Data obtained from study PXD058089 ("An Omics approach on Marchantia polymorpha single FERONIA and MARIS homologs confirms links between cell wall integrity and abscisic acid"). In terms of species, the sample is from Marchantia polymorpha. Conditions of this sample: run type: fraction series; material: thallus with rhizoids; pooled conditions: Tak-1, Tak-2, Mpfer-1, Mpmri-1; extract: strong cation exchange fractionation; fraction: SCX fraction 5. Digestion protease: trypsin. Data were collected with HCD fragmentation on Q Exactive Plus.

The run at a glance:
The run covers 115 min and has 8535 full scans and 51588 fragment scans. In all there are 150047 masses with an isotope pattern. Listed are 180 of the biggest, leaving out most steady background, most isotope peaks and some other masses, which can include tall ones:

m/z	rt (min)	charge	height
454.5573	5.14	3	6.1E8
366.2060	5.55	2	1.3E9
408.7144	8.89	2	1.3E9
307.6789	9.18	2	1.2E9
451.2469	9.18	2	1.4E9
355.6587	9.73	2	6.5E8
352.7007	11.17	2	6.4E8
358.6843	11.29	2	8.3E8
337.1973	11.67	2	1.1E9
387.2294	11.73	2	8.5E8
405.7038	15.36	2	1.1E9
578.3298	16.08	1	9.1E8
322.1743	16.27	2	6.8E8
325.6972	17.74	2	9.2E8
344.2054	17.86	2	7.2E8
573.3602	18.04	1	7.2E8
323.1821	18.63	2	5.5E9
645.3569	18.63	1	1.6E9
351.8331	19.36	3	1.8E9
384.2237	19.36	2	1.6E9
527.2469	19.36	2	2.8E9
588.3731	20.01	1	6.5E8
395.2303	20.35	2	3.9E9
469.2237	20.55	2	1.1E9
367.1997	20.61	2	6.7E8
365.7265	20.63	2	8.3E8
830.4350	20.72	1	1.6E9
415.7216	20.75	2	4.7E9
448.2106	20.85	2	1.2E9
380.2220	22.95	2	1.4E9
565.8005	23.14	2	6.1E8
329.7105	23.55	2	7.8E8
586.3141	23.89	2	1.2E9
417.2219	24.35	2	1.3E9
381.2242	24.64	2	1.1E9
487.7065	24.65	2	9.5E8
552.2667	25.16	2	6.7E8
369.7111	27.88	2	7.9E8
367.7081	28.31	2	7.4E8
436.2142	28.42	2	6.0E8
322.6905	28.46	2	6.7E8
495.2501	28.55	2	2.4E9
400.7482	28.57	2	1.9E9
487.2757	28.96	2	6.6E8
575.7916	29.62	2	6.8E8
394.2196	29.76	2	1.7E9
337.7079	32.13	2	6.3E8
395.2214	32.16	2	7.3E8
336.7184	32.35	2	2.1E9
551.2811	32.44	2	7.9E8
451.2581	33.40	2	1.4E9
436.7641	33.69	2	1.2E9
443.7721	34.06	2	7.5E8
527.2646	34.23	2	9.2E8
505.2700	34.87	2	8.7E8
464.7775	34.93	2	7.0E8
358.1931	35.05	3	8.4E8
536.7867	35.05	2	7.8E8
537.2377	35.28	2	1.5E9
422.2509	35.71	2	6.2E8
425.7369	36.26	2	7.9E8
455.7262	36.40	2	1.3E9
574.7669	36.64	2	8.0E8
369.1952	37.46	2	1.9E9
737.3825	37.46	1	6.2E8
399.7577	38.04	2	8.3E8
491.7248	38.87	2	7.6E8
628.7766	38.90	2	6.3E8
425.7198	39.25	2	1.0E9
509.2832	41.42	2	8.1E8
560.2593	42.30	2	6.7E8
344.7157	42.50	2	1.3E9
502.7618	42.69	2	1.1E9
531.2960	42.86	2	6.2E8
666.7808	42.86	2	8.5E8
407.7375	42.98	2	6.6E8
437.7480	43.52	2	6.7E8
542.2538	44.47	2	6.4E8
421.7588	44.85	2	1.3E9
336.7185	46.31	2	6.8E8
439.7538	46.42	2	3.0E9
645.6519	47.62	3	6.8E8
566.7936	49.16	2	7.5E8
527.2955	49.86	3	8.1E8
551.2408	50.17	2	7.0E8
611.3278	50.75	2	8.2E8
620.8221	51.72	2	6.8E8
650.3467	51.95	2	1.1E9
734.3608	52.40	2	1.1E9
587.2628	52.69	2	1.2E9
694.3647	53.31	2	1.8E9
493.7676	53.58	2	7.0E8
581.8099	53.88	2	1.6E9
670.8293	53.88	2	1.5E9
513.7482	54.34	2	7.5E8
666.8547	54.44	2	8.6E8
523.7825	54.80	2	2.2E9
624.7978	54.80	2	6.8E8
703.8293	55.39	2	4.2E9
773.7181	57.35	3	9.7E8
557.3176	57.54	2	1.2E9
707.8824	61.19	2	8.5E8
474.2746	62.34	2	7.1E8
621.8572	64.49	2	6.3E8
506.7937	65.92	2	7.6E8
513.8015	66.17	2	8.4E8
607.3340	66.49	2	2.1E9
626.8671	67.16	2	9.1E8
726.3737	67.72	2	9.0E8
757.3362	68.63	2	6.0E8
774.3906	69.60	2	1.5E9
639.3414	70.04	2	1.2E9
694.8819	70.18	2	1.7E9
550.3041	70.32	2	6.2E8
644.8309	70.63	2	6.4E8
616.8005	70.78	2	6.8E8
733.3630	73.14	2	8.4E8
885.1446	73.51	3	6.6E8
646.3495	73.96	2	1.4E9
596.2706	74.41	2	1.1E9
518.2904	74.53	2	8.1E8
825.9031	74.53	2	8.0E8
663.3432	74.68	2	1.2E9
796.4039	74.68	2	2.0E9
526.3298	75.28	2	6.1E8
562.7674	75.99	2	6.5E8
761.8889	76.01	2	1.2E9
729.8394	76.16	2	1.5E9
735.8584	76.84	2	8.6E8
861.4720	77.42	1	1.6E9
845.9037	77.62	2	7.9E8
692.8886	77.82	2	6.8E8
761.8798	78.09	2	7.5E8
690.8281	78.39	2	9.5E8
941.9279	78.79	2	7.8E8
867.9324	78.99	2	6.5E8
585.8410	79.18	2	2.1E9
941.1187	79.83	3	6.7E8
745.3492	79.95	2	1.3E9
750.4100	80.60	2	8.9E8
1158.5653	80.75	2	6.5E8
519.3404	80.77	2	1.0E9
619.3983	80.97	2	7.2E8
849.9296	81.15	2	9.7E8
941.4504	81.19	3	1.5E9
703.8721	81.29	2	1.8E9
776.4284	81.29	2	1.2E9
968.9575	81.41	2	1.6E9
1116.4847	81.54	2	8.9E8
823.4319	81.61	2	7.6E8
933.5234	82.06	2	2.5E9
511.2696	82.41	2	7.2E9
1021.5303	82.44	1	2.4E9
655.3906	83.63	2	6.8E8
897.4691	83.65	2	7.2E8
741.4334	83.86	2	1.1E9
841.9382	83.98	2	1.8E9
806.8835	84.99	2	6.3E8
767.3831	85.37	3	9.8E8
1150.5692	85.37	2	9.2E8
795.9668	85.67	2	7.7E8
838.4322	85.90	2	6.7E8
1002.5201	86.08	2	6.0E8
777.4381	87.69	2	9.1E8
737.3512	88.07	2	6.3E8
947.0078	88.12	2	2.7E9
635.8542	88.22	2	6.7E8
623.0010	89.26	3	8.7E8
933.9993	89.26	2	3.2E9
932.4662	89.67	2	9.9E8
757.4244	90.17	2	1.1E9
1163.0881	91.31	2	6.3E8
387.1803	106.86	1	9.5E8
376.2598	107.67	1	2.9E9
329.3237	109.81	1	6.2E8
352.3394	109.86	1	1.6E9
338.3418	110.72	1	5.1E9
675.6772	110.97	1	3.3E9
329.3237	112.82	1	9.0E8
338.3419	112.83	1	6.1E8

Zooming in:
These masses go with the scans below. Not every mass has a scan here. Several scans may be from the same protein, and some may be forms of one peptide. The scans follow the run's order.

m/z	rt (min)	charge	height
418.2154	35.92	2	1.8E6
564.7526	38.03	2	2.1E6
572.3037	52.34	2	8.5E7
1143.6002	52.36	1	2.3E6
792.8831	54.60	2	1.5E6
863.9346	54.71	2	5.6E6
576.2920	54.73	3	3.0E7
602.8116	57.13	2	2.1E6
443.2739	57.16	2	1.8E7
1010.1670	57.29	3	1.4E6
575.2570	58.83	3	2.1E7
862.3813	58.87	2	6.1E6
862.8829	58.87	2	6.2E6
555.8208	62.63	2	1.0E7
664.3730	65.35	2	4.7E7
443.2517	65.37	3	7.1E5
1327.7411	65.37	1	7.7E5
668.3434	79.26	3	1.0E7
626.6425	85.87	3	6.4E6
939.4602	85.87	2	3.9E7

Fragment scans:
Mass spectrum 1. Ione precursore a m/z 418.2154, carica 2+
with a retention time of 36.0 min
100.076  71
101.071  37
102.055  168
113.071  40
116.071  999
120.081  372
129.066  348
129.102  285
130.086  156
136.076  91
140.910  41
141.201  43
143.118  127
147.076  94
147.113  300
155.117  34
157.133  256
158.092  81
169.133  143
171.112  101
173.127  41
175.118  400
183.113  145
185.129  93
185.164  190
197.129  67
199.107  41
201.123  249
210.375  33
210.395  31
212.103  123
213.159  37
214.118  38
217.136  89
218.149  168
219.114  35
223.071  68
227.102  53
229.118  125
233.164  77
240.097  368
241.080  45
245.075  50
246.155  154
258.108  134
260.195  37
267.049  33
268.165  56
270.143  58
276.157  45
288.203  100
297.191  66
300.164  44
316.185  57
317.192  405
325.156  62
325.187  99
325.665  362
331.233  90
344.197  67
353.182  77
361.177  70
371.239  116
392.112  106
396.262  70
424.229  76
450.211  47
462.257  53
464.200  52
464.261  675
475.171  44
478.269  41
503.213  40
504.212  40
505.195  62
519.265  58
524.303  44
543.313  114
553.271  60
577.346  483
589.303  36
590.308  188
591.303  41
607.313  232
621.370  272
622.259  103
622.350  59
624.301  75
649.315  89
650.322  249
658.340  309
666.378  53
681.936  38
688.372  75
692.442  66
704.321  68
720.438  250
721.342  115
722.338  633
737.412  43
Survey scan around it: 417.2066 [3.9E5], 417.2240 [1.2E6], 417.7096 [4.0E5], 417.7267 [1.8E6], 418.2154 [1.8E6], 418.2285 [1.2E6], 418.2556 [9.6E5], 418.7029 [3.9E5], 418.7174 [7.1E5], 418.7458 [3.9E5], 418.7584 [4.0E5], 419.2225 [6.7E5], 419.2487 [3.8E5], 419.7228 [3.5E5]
Identified fragments: 102.055 (E immonium), 129.102 (y1-18), 130.086 (y1-17), 147.113 (y1), 201.123 (a2), 218.149 (y2), 229.118 (b2), 331.233 (y3), 478.269 (y4), 505.195 (b4), 543.313 (y5-64), 589.303 (y5-18), 607.313 (y5), 658.340 (y6-64), 704.321 (y6-18), 722.338 (y6)
Suggested sequence: LDEM[Oxidation]LAK
Match probability: 95%

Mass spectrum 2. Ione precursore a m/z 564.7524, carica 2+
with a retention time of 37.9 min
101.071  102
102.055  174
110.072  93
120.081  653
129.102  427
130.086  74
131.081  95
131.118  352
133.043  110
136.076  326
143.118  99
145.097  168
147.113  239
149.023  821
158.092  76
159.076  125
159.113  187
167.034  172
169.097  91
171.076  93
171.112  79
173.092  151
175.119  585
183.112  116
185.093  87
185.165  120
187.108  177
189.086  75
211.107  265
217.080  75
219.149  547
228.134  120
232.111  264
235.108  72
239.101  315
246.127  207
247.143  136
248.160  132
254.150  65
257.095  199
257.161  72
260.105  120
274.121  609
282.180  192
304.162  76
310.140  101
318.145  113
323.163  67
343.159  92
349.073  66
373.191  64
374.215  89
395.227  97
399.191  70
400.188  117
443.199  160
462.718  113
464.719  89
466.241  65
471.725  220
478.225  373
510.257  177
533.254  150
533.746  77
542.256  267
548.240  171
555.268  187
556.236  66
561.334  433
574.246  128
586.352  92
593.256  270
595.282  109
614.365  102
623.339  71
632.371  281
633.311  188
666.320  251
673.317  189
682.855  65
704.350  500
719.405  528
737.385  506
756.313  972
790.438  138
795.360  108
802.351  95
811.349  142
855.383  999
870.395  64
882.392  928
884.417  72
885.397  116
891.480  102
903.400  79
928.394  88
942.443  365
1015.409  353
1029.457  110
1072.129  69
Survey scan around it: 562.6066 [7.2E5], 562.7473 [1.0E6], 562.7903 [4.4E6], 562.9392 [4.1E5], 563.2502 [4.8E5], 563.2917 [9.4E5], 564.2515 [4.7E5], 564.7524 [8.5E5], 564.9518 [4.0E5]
Identified fragments: 133.043 (C(cam) immonium), 136.076 (Y immonium), 158.092 (y1-17), 175.119 (y1), 246.127 (a2), 274.121 (b2), 373.191 (b3), 478.225 (y4), 556.236 (precursor-17^2), 593.256 (y5), 756.313 (y6), 855.383 (y7), 1015.409 (y8)
Suggested sequence: IC[Carbamidomethyl]VYDTSDR
Match probability: 99%
Likely interfering peptide: DGKSEGVETASASTVVR [z=3] - 561.334 (y5), 574.246 (b6), 632.371 (y6), 673.317 (b7), 719.405 (y7), 790.438 (y8), 802.351 (b8), 903.400 (b9)

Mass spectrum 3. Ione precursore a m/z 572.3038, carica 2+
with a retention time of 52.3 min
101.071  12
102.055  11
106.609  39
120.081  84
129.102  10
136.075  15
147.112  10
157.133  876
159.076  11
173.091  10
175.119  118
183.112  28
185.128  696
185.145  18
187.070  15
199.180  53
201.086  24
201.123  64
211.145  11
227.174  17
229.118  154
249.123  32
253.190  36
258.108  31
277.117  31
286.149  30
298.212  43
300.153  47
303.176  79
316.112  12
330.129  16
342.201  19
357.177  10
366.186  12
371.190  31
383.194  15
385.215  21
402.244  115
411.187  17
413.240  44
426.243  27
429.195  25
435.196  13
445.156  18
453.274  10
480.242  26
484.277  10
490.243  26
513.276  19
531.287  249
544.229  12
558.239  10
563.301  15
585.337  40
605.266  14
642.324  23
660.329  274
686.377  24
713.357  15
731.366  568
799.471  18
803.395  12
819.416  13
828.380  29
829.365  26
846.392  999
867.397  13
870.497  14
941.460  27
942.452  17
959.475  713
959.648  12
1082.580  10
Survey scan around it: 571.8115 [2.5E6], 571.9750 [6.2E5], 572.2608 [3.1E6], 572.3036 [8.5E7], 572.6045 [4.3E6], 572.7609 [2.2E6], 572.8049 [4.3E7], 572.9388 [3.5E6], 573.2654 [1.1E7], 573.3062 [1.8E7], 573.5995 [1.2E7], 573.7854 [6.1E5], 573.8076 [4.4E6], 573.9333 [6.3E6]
Identified fragments: 101.071 (Q immonium), 102.055 (E immonium), 157.133 (a2), 159.076 (internal-DA-28), 173.091 (internal-AE-28), 175.119 (y1), 185.128 (b2), 187.070 (internal-DA), 199.180 (internal-LL-28), 201.086 (internal-AE), 201.123 (internal-LD-28), 227.174 (internal-LL), 229.118 (internal-LD), 286.149 (y2-17), 298.212 (b3), 300.153 (internal-LDA), 303.176 (y2), 316.112 (internal-DAE), 330.129 (internal-AEE), 342.201 (internal-LLD), 357.177 (y6-18^2), 366.186 (y6^2), 385.215 (y3-17), 402.244 (y3), 413.240 (b4), 429.195 (internal-LDAE), 445.156 (internal-DAEE), 480.242 (y8^2), 484.277 (b5), 513.276 (y4-18), 531.287 (y4), 563.301 (precursor-18^2), 642.324 (y5-18), 660.329 (y5), 713.357 (y6-18), 731.366 (y6), 828.380 (y7-18), 829.365 (y7-17), 846.392 (y7), 941.460 (y8-18), 942.452 (y8-17), 959.475 (y8)
Suggested sequence: ALLDAEEVQR
Match probability: 99%

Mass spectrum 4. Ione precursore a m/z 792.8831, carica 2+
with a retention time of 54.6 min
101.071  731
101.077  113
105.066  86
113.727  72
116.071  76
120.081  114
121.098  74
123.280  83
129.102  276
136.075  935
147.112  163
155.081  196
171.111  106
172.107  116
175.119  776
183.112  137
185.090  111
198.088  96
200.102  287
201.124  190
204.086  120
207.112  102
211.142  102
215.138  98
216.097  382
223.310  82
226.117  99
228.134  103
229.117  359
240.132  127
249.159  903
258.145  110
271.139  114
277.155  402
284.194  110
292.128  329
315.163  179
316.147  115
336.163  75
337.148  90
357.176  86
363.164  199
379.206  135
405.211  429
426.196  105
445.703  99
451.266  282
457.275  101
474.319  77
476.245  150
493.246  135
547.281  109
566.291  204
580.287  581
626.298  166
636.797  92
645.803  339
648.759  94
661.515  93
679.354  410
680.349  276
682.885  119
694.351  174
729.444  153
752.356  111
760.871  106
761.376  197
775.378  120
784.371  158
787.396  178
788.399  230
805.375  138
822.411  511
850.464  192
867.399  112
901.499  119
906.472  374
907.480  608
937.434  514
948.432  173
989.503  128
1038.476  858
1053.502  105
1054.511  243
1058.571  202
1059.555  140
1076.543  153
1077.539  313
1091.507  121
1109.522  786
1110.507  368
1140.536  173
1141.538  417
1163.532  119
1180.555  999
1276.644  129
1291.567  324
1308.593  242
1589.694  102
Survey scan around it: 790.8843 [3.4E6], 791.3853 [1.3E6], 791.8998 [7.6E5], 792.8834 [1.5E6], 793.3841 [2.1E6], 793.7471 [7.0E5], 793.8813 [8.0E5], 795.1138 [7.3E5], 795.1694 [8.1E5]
Identified fragments: 101.071 (Q immonium), 136.075 (Y immonium), 172.107 (internal-QA-28), 175.119 (y1), 200.102 (internal-QA), 249.159 (a2), 271.139 (internal-QAA), 277.155 (b2), 292.128 (internal-YQ), 363.164 (internal-YQA), 405.211 (b3), 451.266 (y3), 476.245 (b4), 547.281 (b5), 566.291 (y4), 645.803 (y11-18^2), 694.351 (y5), 784.371 (precursor-17^2), 805.375 (y6-17), 822.411 (y6), 937.434 (y7), 1038.476 (y8), 1091.507 (y9-18), 1109.522 (y9), 1163.532 (y10-17), 1180.555 (y10), 1291.567 (y11-17), 1308.593 (y11)
Suggested sequence: IYQAATDQQDYLR
Match probability: 99%

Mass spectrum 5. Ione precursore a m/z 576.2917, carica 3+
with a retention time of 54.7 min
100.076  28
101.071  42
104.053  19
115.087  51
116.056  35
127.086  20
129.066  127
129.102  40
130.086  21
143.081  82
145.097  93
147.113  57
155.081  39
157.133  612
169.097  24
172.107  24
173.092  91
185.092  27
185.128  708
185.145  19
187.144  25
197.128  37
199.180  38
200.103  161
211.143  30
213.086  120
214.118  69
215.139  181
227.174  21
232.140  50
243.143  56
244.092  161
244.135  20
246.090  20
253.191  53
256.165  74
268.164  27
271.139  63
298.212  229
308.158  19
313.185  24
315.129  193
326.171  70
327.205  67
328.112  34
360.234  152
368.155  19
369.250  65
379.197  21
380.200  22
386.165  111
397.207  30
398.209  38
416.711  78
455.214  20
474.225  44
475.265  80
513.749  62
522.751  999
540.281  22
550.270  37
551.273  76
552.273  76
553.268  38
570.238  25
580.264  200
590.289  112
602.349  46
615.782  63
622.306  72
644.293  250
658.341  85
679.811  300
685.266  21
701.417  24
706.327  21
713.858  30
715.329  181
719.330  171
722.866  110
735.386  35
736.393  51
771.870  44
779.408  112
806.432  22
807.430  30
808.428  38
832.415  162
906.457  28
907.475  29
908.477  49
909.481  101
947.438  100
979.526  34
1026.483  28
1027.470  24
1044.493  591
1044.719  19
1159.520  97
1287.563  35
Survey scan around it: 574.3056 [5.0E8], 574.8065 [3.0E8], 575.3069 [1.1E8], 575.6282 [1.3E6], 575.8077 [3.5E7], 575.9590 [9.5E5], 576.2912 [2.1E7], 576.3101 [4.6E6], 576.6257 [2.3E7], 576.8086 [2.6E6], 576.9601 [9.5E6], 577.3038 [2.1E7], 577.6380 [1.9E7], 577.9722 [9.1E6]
Identified fragments: 101.071 (internal-AG-28), 115.087 (internal-AA-28), 129.066 (internal-AG), 143.081 (internal-AA), 157.133 (a2), 172.107 (y3-17^2), 185.092 (internal-DP-28), 185.128 (b2), 199.180 (internal-LI-28), 200.103 (internal-AAG), 213.086 (internal-DP), 227.174 (internal-LI), 232.140 (y2), 244.092 (internal-GAD), 256.165 (internal-IAA), 271.139 (internal-AAGA), 298.212 (b3), 313.185 (internal-IAAG), 315.129 (internal-AGAD), 326.171 (internal-PDL), 328.112 (internal-DPD), 360.234 (y3), 369.250 (b4), 416.711 (y7^2), 455.214 (internal-PDLE), 474.225 (y8^2), 475.265 (y4), 513.749 (y9-18^2), 522.751 (y9^2), 570.238 (internal-PDLED), 580.264 (y10^2), 590.289 (y5), 615.782 (y11^2), 644.293 (y12^2), 679.811 (y13^2), 685.266 (internal-PDLEDD), 706.327 (y14-18^2), 715.329 (y14^2), 719.330 (y6), 771.870 (y15^2), 832.415 (y7), 947.438 (y8), 1026.483 (y9-18), 1027.470 (y9-17), 1044.493 (y9), 1159.520 (y10)
Suggested sequence: ALIAAGADPDLEDDKGR
Match probability: 99%

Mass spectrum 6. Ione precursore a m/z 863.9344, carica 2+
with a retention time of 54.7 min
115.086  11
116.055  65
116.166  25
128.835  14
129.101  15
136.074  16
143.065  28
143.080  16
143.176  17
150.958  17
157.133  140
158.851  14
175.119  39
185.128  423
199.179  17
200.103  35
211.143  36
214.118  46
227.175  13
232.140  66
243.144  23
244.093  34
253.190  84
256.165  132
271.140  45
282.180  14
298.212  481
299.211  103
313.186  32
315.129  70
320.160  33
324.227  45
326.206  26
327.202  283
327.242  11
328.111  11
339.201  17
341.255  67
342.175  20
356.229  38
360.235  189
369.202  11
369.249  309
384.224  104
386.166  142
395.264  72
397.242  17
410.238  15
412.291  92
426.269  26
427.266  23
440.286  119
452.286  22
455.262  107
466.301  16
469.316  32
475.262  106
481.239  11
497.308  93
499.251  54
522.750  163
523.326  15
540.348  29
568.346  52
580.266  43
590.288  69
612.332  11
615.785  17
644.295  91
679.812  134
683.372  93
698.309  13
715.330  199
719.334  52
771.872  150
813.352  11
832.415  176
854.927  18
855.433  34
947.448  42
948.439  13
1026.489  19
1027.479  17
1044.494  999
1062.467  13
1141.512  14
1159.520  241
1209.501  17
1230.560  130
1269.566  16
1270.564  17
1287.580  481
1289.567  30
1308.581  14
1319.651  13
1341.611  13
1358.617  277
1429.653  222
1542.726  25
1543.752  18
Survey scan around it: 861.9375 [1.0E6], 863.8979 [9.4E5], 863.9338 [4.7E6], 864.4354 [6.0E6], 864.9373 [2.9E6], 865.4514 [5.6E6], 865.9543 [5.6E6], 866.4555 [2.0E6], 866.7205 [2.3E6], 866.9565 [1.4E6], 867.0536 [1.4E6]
Same neutral mass as scan 5, at another charge and at about the same time. Shared peaks include that scan's y9^2, y10, y10^2, y11^2, y12^2, y13^2, y14^2 and y15^2.
Identified fragments: 115.086 (internal-AA-28), 143.080 (internal-AA), 157.133 (a2), 175.119 (y1), 185.128 (b2), 199.179 (internal-LI-28), 200.103 (internal-AAG), 227.175 (internal-LI), 232.140 (y2), 244.093 (internal-GAD), 256.165 (internal-IAA), 271.140 (internal-AAGA), 298.212 (b3), 313.186 (internal-IAAG), 315.129 (internal-AGAD), 328.111 (internal-DPD), 341.255 (a4), 360.235 (y3), 369.249 (b4), 412.291 (a5), 440.286 (b5), 469.316 (a6), 475.262 (y4), 497.308 (b6), 522.750 (y9^2), 540.348 (a7), 568.346 (b7), 580.266 (y10^2), 590.288 (y5), 615.785 (y11^2), 644.295 (y12^2), 679.812 (y13^2), 683.372 (b8), 715.330 (y14^2), 719.334 (y6), 771.872 (y15^2), 832.415 (y7), 854.927 (precursor-18^2), 855.433 (precursor-18^2+i), 947.448 (y8), 1026.489 (y9-18), 1044.494 (y9), 1141.512 (y10-18), 1159.520 (y10), 1230.560 (y11), 1269.566 (y12-18), 1270.564 (y12-17), 1287.580 (y12), 1358.617 (y13), 1429.653 (y14), 1542.726 (y15)
Suggested sequence: ALIAAGADPDLEDDKGR
Match probability: 99%

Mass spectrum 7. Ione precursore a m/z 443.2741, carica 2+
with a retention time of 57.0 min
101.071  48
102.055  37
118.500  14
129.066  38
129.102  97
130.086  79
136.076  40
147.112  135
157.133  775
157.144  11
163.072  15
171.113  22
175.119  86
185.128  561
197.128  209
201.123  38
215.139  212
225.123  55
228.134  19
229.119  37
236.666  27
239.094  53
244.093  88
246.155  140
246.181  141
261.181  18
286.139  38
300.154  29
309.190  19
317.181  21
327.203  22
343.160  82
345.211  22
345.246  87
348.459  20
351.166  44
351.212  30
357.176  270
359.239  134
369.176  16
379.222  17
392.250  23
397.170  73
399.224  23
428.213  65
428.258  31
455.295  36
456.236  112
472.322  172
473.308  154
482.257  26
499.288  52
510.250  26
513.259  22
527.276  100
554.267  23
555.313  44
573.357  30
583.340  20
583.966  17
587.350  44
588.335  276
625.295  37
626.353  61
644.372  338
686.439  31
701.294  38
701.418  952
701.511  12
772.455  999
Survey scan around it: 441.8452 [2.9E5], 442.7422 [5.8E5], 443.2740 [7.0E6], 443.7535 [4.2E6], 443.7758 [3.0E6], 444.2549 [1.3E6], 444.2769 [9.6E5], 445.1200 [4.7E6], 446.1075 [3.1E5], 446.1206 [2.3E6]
Identified fragments: 101.071 (Q immonium), 129.102 (y1-18), 130.086 (y1-17), 147.112 (y1), 157.133 (a2), 185.128 (b2), 201.123 (internal-LD-28), 228.134 (internal-QV), 229.119 (internal-LD), 244.093 (internal-DQ), 246.181 (y2), 327.203 (internal-QVV), 343.160 (internal-DQV), 345.246 (y3), 351.212 (y6^2), 357.176 (internal-LDQ), 428.213 (internal-ALDQ), 455.295 (y4-18), 473.308 (y4), 588.335 (y5), 701.418 (y6), 772.455 (y7)
Suggested sequence: IALDQVVK
Match probability: 99%
Likely interfering peptide: EIGDLIAR [z=2] - 175.119 (y1), 246.155 (y2), 300.154 (b3), 359.239 (y3), 472.322 (y4), 587.350 (y5), 644.372 (y6)

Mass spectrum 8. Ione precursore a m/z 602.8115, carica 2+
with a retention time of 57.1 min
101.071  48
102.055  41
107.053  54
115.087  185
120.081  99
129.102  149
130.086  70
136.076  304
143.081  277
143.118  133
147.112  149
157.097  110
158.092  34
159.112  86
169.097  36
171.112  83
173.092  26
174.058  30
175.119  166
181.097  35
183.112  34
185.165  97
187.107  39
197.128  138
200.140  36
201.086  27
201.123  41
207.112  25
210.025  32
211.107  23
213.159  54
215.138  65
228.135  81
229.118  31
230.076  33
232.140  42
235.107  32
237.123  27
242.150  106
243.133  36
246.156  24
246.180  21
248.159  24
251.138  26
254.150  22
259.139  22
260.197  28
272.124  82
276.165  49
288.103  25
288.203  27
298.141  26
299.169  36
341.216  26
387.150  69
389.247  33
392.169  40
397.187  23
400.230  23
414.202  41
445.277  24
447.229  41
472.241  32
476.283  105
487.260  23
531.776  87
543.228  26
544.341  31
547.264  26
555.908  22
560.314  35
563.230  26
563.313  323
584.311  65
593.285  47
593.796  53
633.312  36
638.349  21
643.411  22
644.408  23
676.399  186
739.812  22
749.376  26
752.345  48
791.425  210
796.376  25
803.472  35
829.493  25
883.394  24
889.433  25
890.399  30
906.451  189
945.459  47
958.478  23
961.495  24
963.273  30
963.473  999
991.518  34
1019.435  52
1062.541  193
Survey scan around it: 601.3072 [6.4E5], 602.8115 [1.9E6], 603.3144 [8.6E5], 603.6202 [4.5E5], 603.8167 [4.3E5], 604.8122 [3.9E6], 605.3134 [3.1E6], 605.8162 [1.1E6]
Identified fragments: 115.087 (a2), 129.102 (internal-VG-28), 143.081 (b2), 143.118 (internal-AV-28), 157.097 (internal-VG), 158.092 (y1-17), 171.112 (internal-AV), 175.119 (y1), 183.112 (internal-LS-18), 197.128 (internal-IT-18), 201.123 (internal-LS), 215.138 (internal-IT), 228.135 (internal-AVG), 229.118 (internal-DL), 242.150 (b3), 259.139 (y2-17), 272.124 (internal-VGD), 276.165 (y2), 299.169 (b4), 387.150 (internal-VGDD), 389.247 (y3), 414.202 (b5), 476.283 (y4), 531.776 (y10^2), 563.313 (y5), 676.399 (y6), 791.425 (y7), 889.433 (y8-17), 906.451 (y8), 945.459 (y9-18), 963.473 (y9), 1062.541 (y10)
Suggested sequence: AAVGDDLSSITR
Match probability: 99%

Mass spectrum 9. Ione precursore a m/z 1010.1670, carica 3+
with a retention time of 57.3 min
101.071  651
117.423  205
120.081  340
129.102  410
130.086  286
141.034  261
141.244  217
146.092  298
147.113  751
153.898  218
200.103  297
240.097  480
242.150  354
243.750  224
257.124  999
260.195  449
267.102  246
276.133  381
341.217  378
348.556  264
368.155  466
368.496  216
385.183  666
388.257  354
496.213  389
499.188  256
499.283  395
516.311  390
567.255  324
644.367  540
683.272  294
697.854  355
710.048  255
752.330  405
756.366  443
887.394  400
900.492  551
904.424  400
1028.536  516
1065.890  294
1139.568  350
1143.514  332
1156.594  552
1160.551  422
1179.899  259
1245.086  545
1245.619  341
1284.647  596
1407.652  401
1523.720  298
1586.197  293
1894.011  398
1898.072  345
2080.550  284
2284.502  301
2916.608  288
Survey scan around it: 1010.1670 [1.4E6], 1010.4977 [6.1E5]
Identified fragments: 101.071 (a1), 120.081 (F immonium), 129.102 (y1-18), 130.086 (y1-17), 147.113 (y1), 200.103 (internal-QA), 242.150 (b2), 257.124 (internal-QQ), 260.195 (y2), 276.133 (internal-FQ), 385.183 (internal-QQQ), 388.257 (y3), 499.283 (y4-17), 516.311 (y4), 644.367 (y5), 756.366 (b6-17), 887.394 (b7-17), 900.492 (y7), 904.424 (b7), 1028.536 (y8), 1139.568 (y9-17), 1143.514 (b9-17), 1156.594 (y9), 1160.551 (b9), 1284.647 (y10), 1523.720 (y12-17)
Suggested sequence: QLFQQQMQQQQAQQQQQQQQQQLK picked at isotope +1
Match probability: 98%

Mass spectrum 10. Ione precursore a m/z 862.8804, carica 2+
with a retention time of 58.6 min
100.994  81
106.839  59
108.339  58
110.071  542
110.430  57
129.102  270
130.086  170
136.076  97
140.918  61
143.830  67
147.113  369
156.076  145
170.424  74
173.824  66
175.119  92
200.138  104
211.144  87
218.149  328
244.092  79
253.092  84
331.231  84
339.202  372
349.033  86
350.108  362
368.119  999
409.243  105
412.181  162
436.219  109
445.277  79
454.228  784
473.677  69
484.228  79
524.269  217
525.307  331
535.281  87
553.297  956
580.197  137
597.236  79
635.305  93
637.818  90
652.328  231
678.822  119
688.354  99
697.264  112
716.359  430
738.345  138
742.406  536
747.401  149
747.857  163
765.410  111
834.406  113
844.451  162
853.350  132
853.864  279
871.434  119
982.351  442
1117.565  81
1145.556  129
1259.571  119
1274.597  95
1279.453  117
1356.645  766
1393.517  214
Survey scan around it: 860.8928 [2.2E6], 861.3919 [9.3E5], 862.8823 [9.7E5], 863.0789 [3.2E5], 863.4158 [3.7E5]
Identified fragments: 110.071 (H immonium), 129.102 (y1-18), 130.086 (y1-17), 147.113 (y1), 200.138 (y2-18), 218.149 (y2), 244.092 (internal-EN), 253.092 (internal-DH), 331.231 (y3), 350.108 (b3-18), 368.119 (b3), 412.181 (internal-PAEN), 445.277 (y4), 580.197 (b5), 678.822 (y12^2), 697.264 (b12^2), 738.345 (y13-18^2), 742.406 (y7), 853.864 (precursor-17^2), 982.351 (b8), 1259.571 (y11), 1356.645 (y12), 1393.517 (b12)
Suggested sequence: DDHPDSWEPAENIAK picked at isotope +1
Match probability: 99%

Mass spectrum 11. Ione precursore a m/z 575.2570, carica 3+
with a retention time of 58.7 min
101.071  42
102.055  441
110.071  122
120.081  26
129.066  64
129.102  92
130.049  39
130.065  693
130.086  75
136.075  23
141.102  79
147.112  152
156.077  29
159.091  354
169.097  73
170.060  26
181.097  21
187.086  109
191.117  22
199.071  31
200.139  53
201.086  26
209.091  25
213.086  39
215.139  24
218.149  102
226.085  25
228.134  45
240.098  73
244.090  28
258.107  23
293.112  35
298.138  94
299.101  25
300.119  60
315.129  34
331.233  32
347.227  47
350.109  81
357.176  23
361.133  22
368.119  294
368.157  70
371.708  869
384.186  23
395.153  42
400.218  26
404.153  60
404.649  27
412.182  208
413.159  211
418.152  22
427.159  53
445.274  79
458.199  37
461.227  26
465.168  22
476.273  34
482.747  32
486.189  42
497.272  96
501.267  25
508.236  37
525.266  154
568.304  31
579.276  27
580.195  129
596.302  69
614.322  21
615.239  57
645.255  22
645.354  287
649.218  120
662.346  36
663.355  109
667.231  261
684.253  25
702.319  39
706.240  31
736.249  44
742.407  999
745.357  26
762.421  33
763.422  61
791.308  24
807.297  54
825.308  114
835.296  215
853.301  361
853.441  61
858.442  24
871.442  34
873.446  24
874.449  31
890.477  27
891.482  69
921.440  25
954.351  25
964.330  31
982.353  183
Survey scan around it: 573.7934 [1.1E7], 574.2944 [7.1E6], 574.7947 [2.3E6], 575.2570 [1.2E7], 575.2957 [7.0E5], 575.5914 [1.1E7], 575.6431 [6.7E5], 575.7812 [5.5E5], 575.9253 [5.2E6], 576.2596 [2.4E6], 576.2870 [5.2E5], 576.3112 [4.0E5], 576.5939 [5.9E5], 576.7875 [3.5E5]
Identified fragments: 102.055 (E immonium), 110.071 (H immonium), 129.102 (y1-18), 130.086 (y1-17), 141.102 (internal-PA-28), 147.112 (y1), 159.091 (W immonium), 169.097 (internal-PA), 200.139 (y2-18), 201.086 (internal-AE), 213.086 (internal-PD), 218.149 (y2), 228.134 (internal-NI), 244.090 (internal-EN), 298.138 (internal-EPA), 300.119 (internal-PDS), 315.129 (internal-AEN), 331.233 (y3), 350.109 (b3-18), 357.176 (internal-ENI), 368.119 (b3), 371.708 (y7^2), 412.182 (internal-PAEN), 418.152 (b7-18^2), 427.159 (b7^2), 445.274 (y4), 465.168 (b4), 525.266 (internal-PAENI), 580.195 (b5), 596.302 (internal-PAENIA), 615.239 (internal-PDSWE), 645.354 (y6), 649.218 (b6-18), 667.231 (b6), 742.407 (y7), 825.308 (a7), 835.296 (b7-18), 853.301 (b7), 853.441 (y8-18), 871.442 (y8), 954.351 (a8), 982.353 (b8)
Suggested sequence: DDHPDSWEPAENIAK
Match probability: 99%

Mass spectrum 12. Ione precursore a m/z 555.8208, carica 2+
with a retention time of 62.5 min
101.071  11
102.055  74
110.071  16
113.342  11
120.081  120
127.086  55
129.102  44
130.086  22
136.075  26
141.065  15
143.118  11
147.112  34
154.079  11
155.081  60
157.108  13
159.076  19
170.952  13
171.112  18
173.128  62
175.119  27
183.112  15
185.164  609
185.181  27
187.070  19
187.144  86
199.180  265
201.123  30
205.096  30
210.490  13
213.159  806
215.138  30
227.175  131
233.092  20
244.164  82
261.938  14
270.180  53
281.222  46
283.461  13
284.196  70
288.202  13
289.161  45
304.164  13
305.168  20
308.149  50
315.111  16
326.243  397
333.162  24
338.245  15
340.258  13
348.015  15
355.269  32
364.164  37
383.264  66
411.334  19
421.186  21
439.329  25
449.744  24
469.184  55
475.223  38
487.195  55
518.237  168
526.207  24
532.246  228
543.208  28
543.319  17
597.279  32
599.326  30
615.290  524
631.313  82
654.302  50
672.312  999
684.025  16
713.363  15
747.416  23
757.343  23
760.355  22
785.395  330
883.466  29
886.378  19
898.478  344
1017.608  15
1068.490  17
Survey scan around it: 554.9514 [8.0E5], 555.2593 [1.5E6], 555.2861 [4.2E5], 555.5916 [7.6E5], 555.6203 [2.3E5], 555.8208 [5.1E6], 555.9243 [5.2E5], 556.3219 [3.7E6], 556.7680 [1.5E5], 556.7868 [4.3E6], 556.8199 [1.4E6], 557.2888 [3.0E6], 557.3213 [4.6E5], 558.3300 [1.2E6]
Identified fragments: 127.086 (internal-GP-28), 129.102 (y1-18), 130.086 (y1-17), 143.118 (internal-IG-28), 147.112 (y1), 155.081 (internal-GP), 171.112 (internal-IG), 185.164 (a2), 199.180 (internal-IL-28), 213.159 (b2), 227.175 (internal-IL), 284.196 (internal-LIG), 308.149 (y6^2), 315.111 (internal-PGC[Carbamidomethyl]), 326.243 (b3), 340.258 (internal-ILI), 364.164 (y3), 411.334 (a4), 421.186 (y4), 439.329 (b4), 449.744 (y9^2), 469.184 (internal-PPGC[Carbamidomethyl]G), 518.237 (y5), 615.290 (y6), 672.312 (y7), 785.395 (y8), 898.478 (y9)
Suggested sequence: VILIGPPGC[Carbamidomethyl]GK
Match probability: 99%

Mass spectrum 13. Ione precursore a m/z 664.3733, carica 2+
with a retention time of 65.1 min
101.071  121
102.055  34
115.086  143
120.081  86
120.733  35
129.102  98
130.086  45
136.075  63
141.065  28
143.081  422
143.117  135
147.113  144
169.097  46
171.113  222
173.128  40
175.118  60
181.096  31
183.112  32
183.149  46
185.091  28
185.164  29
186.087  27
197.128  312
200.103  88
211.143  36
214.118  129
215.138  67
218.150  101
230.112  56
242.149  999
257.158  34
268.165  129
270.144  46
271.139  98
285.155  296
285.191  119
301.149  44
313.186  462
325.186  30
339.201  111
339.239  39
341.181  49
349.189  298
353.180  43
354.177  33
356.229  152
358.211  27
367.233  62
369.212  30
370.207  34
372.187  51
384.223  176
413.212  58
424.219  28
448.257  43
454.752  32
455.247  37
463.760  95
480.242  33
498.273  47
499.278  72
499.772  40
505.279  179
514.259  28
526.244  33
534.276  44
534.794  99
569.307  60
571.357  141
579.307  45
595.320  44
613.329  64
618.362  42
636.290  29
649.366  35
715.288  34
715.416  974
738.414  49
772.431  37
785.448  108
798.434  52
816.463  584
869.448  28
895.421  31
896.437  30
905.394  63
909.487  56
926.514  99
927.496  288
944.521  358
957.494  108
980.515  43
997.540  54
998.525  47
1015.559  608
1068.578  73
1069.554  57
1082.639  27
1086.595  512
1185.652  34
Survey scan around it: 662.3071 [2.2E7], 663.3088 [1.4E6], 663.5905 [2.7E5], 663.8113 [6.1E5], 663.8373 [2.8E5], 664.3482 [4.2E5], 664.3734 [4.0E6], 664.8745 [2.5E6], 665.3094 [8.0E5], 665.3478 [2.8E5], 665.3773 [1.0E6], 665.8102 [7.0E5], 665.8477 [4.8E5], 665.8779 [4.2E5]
Identified fragments: 101.071 (Q immonium), 115.086 (a2), 129.102 (y1-18), 130.086 (y1-17), 143.081 (b2), 143.117 (internal-AV-28), 147.113 (y1), 171.113 (internal-AV), 183.149 (internal-PL-28), 200.103 (internal-AQ), 211.143 (internal-PL), 218.150 (y2), 230.112 (internal-QT), 242.149 (b3), 268.165 (internal-PLG), 271.139 (internal-AAQ), 285.191 (a4), 301.149 (internal-AQT), 313.186 (b4), 349.189 (y3), 356.229 (a5), 358.211 (y7^2), 367.233 (internal-PLGV), 369.212 (internal-TPLG), 370.207 (internal-VAAQ), 372.187 (internal-AAQT), 384.223 (b5), 448.257 (y4), 463.760 (y9-18^2), 498.273 (internal-PLGVM), 499.278 (y10-18^2), 499.772 (y10-17^2), 505.279 (y5), 534.794 (y11-18^2), 569.307 (internal-PLGVMA), 595.320 (b7-18), 613.329 (b7), 618.362 (y6), 715.416 (y7), 816.463 (y8), 926.514 (y9-18), 927.496 (y9-17), 944.521 (y9), 997.540 (y10-18), 998.525 (y10-17), 1015.559 (y10), 1068.578 (y11-18), 1086.595 (y11)
Suggested sequence: AAVAAQTPLGVMAK
Match probability: 99%

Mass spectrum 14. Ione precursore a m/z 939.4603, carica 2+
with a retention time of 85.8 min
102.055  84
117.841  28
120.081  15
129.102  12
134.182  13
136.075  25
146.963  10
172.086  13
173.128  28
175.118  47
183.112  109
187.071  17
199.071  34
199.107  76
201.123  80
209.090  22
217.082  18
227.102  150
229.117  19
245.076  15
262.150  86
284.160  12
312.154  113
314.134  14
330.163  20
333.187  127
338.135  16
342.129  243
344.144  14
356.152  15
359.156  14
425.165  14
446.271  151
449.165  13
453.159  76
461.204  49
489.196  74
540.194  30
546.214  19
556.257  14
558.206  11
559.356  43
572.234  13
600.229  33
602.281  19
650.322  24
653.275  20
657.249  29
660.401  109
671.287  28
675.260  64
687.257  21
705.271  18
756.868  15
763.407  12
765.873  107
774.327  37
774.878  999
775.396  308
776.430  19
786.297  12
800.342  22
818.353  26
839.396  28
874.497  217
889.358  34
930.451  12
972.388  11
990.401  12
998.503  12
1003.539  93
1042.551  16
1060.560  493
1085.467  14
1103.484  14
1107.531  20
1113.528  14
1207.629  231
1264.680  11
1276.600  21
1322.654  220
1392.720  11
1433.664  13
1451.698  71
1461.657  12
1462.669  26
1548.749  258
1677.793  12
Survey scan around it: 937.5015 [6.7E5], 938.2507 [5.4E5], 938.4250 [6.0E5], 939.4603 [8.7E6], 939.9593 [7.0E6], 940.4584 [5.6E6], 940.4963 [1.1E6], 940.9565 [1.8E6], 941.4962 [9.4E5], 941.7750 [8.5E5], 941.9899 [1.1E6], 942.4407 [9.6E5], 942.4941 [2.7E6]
Identified fragments: 102.055 (E immonium), 120.081 (F immonium), 173.128 (a2), 175.118 (y1), 183.112 (b2-18), 187.071 (internal-GE), 199.071 (internal-SE-18), 199.107 (internal-EP-28), 201.123 (b2), 209.090 (internal-EP-18), 217.082 (internal-SE), 227.102 (internal-EP), 229.117 (internal-EV), 245.076 (internal-ED), 262.150 (y2), 312.154 (b3-18), 314.134 (internal-SEP), 330.163 (b3), 333.187 (y3), 342.129 (internal-PED), 344.144 (internal-EVD), 446.271 (y4), 449.165 (internal-EDFG), 489.196 (internal-PEDF), 546.214 (internal-PEDFG), 556.257 (b5), 559.356 (y5), 653.275 (b6-18), 660.401 (y6), 671.287 (b6), 675.260 (internal-PEDFGE), 765.873 (y14-18^2), 774.878 (y14^2), 800.342 (b7-18), 818.353 (b7), 839.396 (y15^2), 874.497 (y8), 930.451 (precursor-18^2), 1003.539 (y9), 1042.551 (y10-18), 1060.560 (y10), 1085.467 (b10-18), 1103.484 (b10), 1207.629 (y11), 1322.654 (y12), 1451.698 (y13), 1548.749 (y14), 1677.793 (y15)
Suggested sequence: ISEPEDFGEVDTILASR
Match probability: 99%

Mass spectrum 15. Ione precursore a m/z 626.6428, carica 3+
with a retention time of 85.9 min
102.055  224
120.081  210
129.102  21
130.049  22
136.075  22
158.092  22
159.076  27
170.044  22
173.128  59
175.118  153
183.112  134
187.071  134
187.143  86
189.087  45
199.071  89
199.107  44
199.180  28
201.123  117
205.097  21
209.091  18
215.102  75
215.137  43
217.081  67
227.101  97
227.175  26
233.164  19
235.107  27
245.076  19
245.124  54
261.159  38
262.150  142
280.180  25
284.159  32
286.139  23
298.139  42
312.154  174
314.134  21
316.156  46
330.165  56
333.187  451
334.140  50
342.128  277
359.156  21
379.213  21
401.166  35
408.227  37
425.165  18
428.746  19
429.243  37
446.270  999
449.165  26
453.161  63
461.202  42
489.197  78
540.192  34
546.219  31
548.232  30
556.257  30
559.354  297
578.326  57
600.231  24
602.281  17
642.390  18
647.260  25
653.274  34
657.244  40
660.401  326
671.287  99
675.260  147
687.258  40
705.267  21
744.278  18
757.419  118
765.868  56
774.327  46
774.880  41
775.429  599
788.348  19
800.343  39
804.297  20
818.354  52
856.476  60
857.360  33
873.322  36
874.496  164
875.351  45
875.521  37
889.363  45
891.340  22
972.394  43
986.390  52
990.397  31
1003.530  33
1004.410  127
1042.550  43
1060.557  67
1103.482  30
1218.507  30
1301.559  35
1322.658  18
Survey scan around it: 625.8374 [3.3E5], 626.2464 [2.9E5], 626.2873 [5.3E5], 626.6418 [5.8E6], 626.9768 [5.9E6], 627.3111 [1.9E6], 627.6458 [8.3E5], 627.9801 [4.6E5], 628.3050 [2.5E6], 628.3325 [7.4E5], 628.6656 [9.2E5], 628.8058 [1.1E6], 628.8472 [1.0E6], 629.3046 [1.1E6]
Same neutral mass as scan 14, in a different charge state and at about the same time. The peaks in common include scan 14's y4, y5, y6, y8, y9, y10, y12 and y14^2.
Identified fragments: 102.055 (E immonium), 120.081 (F immonium), 158.092 (y1-17), 159.076 (internal-AS), 173.128 (a2), 175.118 (y1), 183.112 (b2-18), 187.071 (internal-GE), 187.143 (internal-TI-28), 189.087 (internal-SE-28), 199.071 (internal-SE-18), 199.107 (internal-EP-28), 199.180 (internal-IL-28), 201.123 (b2), 205.097 (internal-FG), 209.091 (internal-EP-18), 215.102 (internal-VD), 215.137 (internal-TI), 217.081 (internal-SE), 227.101 (internal-EP), 227.175 (internal-IL), 245.076 (internal-ED), 245.124 (y2-17), 262.150 (y2), 280.180 (y5^2), 286.139 (internal-GEV), 312.154 (b3-18), 314.134 (internal-SEP), 330.165 (b3), 333.187 (y3), 334.140 (internal-FGE), 342.128 (internal-PED), 379.213 (y7-18^2), 401.166 (internal-GEVD), 428.746 (y8-18^2), 429.243 (y4-17), 446.270 (y4), 449.165 (internal-EDFG), 489.197 (internal-PEDF), 546.219 (internal-PEDFG), 556.257 (b5), 559.354 (y5), 642.390 (y6-18), 653.274 (b6-18), 660.401 (y6), 671.287 (b6), 675.260 (internal-PEDFGE), 757.419 (y7-18), 765.868 (y14-18^2), 774.880 (y14^2), 775.429 (y7), 800.343 (b7-18), 818.354 (b7), 856.476 (y8-18), 857.360 (b8-18), 874.496 (y8), 1003.530 (y9), 1004.410 (b9), 1042.550 (y10-18), 1060.557 (y10), 1103.482 (b10), 1218.507 (b11), 1301.559 (b12-18), 1322.658 (y12)
Suggested sequence: ISEPEDFGEVDTILASR
Match probability: 99%

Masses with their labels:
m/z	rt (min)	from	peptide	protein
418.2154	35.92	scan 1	LDEM[Oxidation]LAK	adenylate kinase (A0A176VLT9)
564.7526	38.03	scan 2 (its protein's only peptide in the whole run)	IC[Carbamidomethyl]VYDTSDR	Myb-like domain-containing protein (A0A176WHM3) (rests on one peptide)
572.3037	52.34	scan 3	ALLDAEEVQR	Chromo domain-containing protein (A0A176WCS3)
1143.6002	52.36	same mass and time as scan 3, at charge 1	ALLDAEEVQR	Chromo domain-containing protein (A0A176WCS3)
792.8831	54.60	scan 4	IYQAATDQQDYLR	Mediator complex subunit 15 KIX domain-containing protein (A0A176WHP2)
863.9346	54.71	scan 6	ALIAAGADPDLEDDKGR	Chromo domain-containing protein (A0A176WCS3)
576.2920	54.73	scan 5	ALIAAGADPDLEDDKGR	Chromo domain-containing protein (A0A176WCS3)
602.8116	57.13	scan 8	AAVGDDLSSITR	Mediator complex subunit 15 KIX domain-containing protein (A0A176WHP2)
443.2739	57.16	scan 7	IALDQVVK	Chromo domain-containing protein (A0A176WCS3)
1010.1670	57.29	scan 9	QLFQQQMQQQQAQQQQQQQQQQLK picked at isotope +1	Mediator complex subunit 15 KIX domain-containing protein (A0A176WHP2)
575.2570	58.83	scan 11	DDHPDSWEPAENIAK	Chromo domain-containing protein (A0A176WCS3)
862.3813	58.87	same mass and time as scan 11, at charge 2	DDHPDSWEPAENIAK	Chromo domain-containing protein (A0A176WCS3)
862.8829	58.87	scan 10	DDHPDSWEPAENIAK picked at isotope +1	Chromo domain-containing protein (A0A176WCS3)
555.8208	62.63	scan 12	VILIGPPGC[Carbamidomethyl]GK	adenylate kinase (A0A176VLT9)
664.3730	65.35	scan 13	AAVAAQTPLGVMAK	adenylate kinase (A0A176VLT9)
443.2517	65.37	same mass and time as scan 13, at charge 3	AAVAAQTPLGVMAK	adenylate kinase (A0A176VLT9)
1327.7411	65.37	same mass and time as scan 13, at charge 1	AAVAAQTPLGVMAK	adenylate kinase (A0A176VLT9)
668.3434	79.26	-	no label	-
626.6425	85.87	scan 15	ISEPEDFGEVDTILASR	Chromo domain-containing protein (A0A176WCS3)
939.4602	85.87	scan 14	ISEPEDFGEVDTILASR	Chromo domain-containing protein (A0A176WCS3)

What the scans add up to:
- Scans 1, 12 and 13: 3 peptides of adenylate kinase (AXG93_154s1900, A0A176VLT9). These scans cover residues 32-42, 66-79 and 125-131 of its 262 residues.
- Scans 3, 5, 6, 7, 10, 11, 14 and 15: 5 peptides of Chromo domain-containing protein (AXG93_1474s1010, A0A176WCS3). These scans cover residues 123-139, 153-167, 191-200, 260-276 and 301-308 of its 420 residues.
- Scans 4, 8 and 9: 3 peptides of Mediator complex subunit 15 KIX domain-containing protein (AXG93_3556s1100, A0A176WHP2). These scans cover residues 52-64, 908-931 and 1154-1165 of its 1385 residues.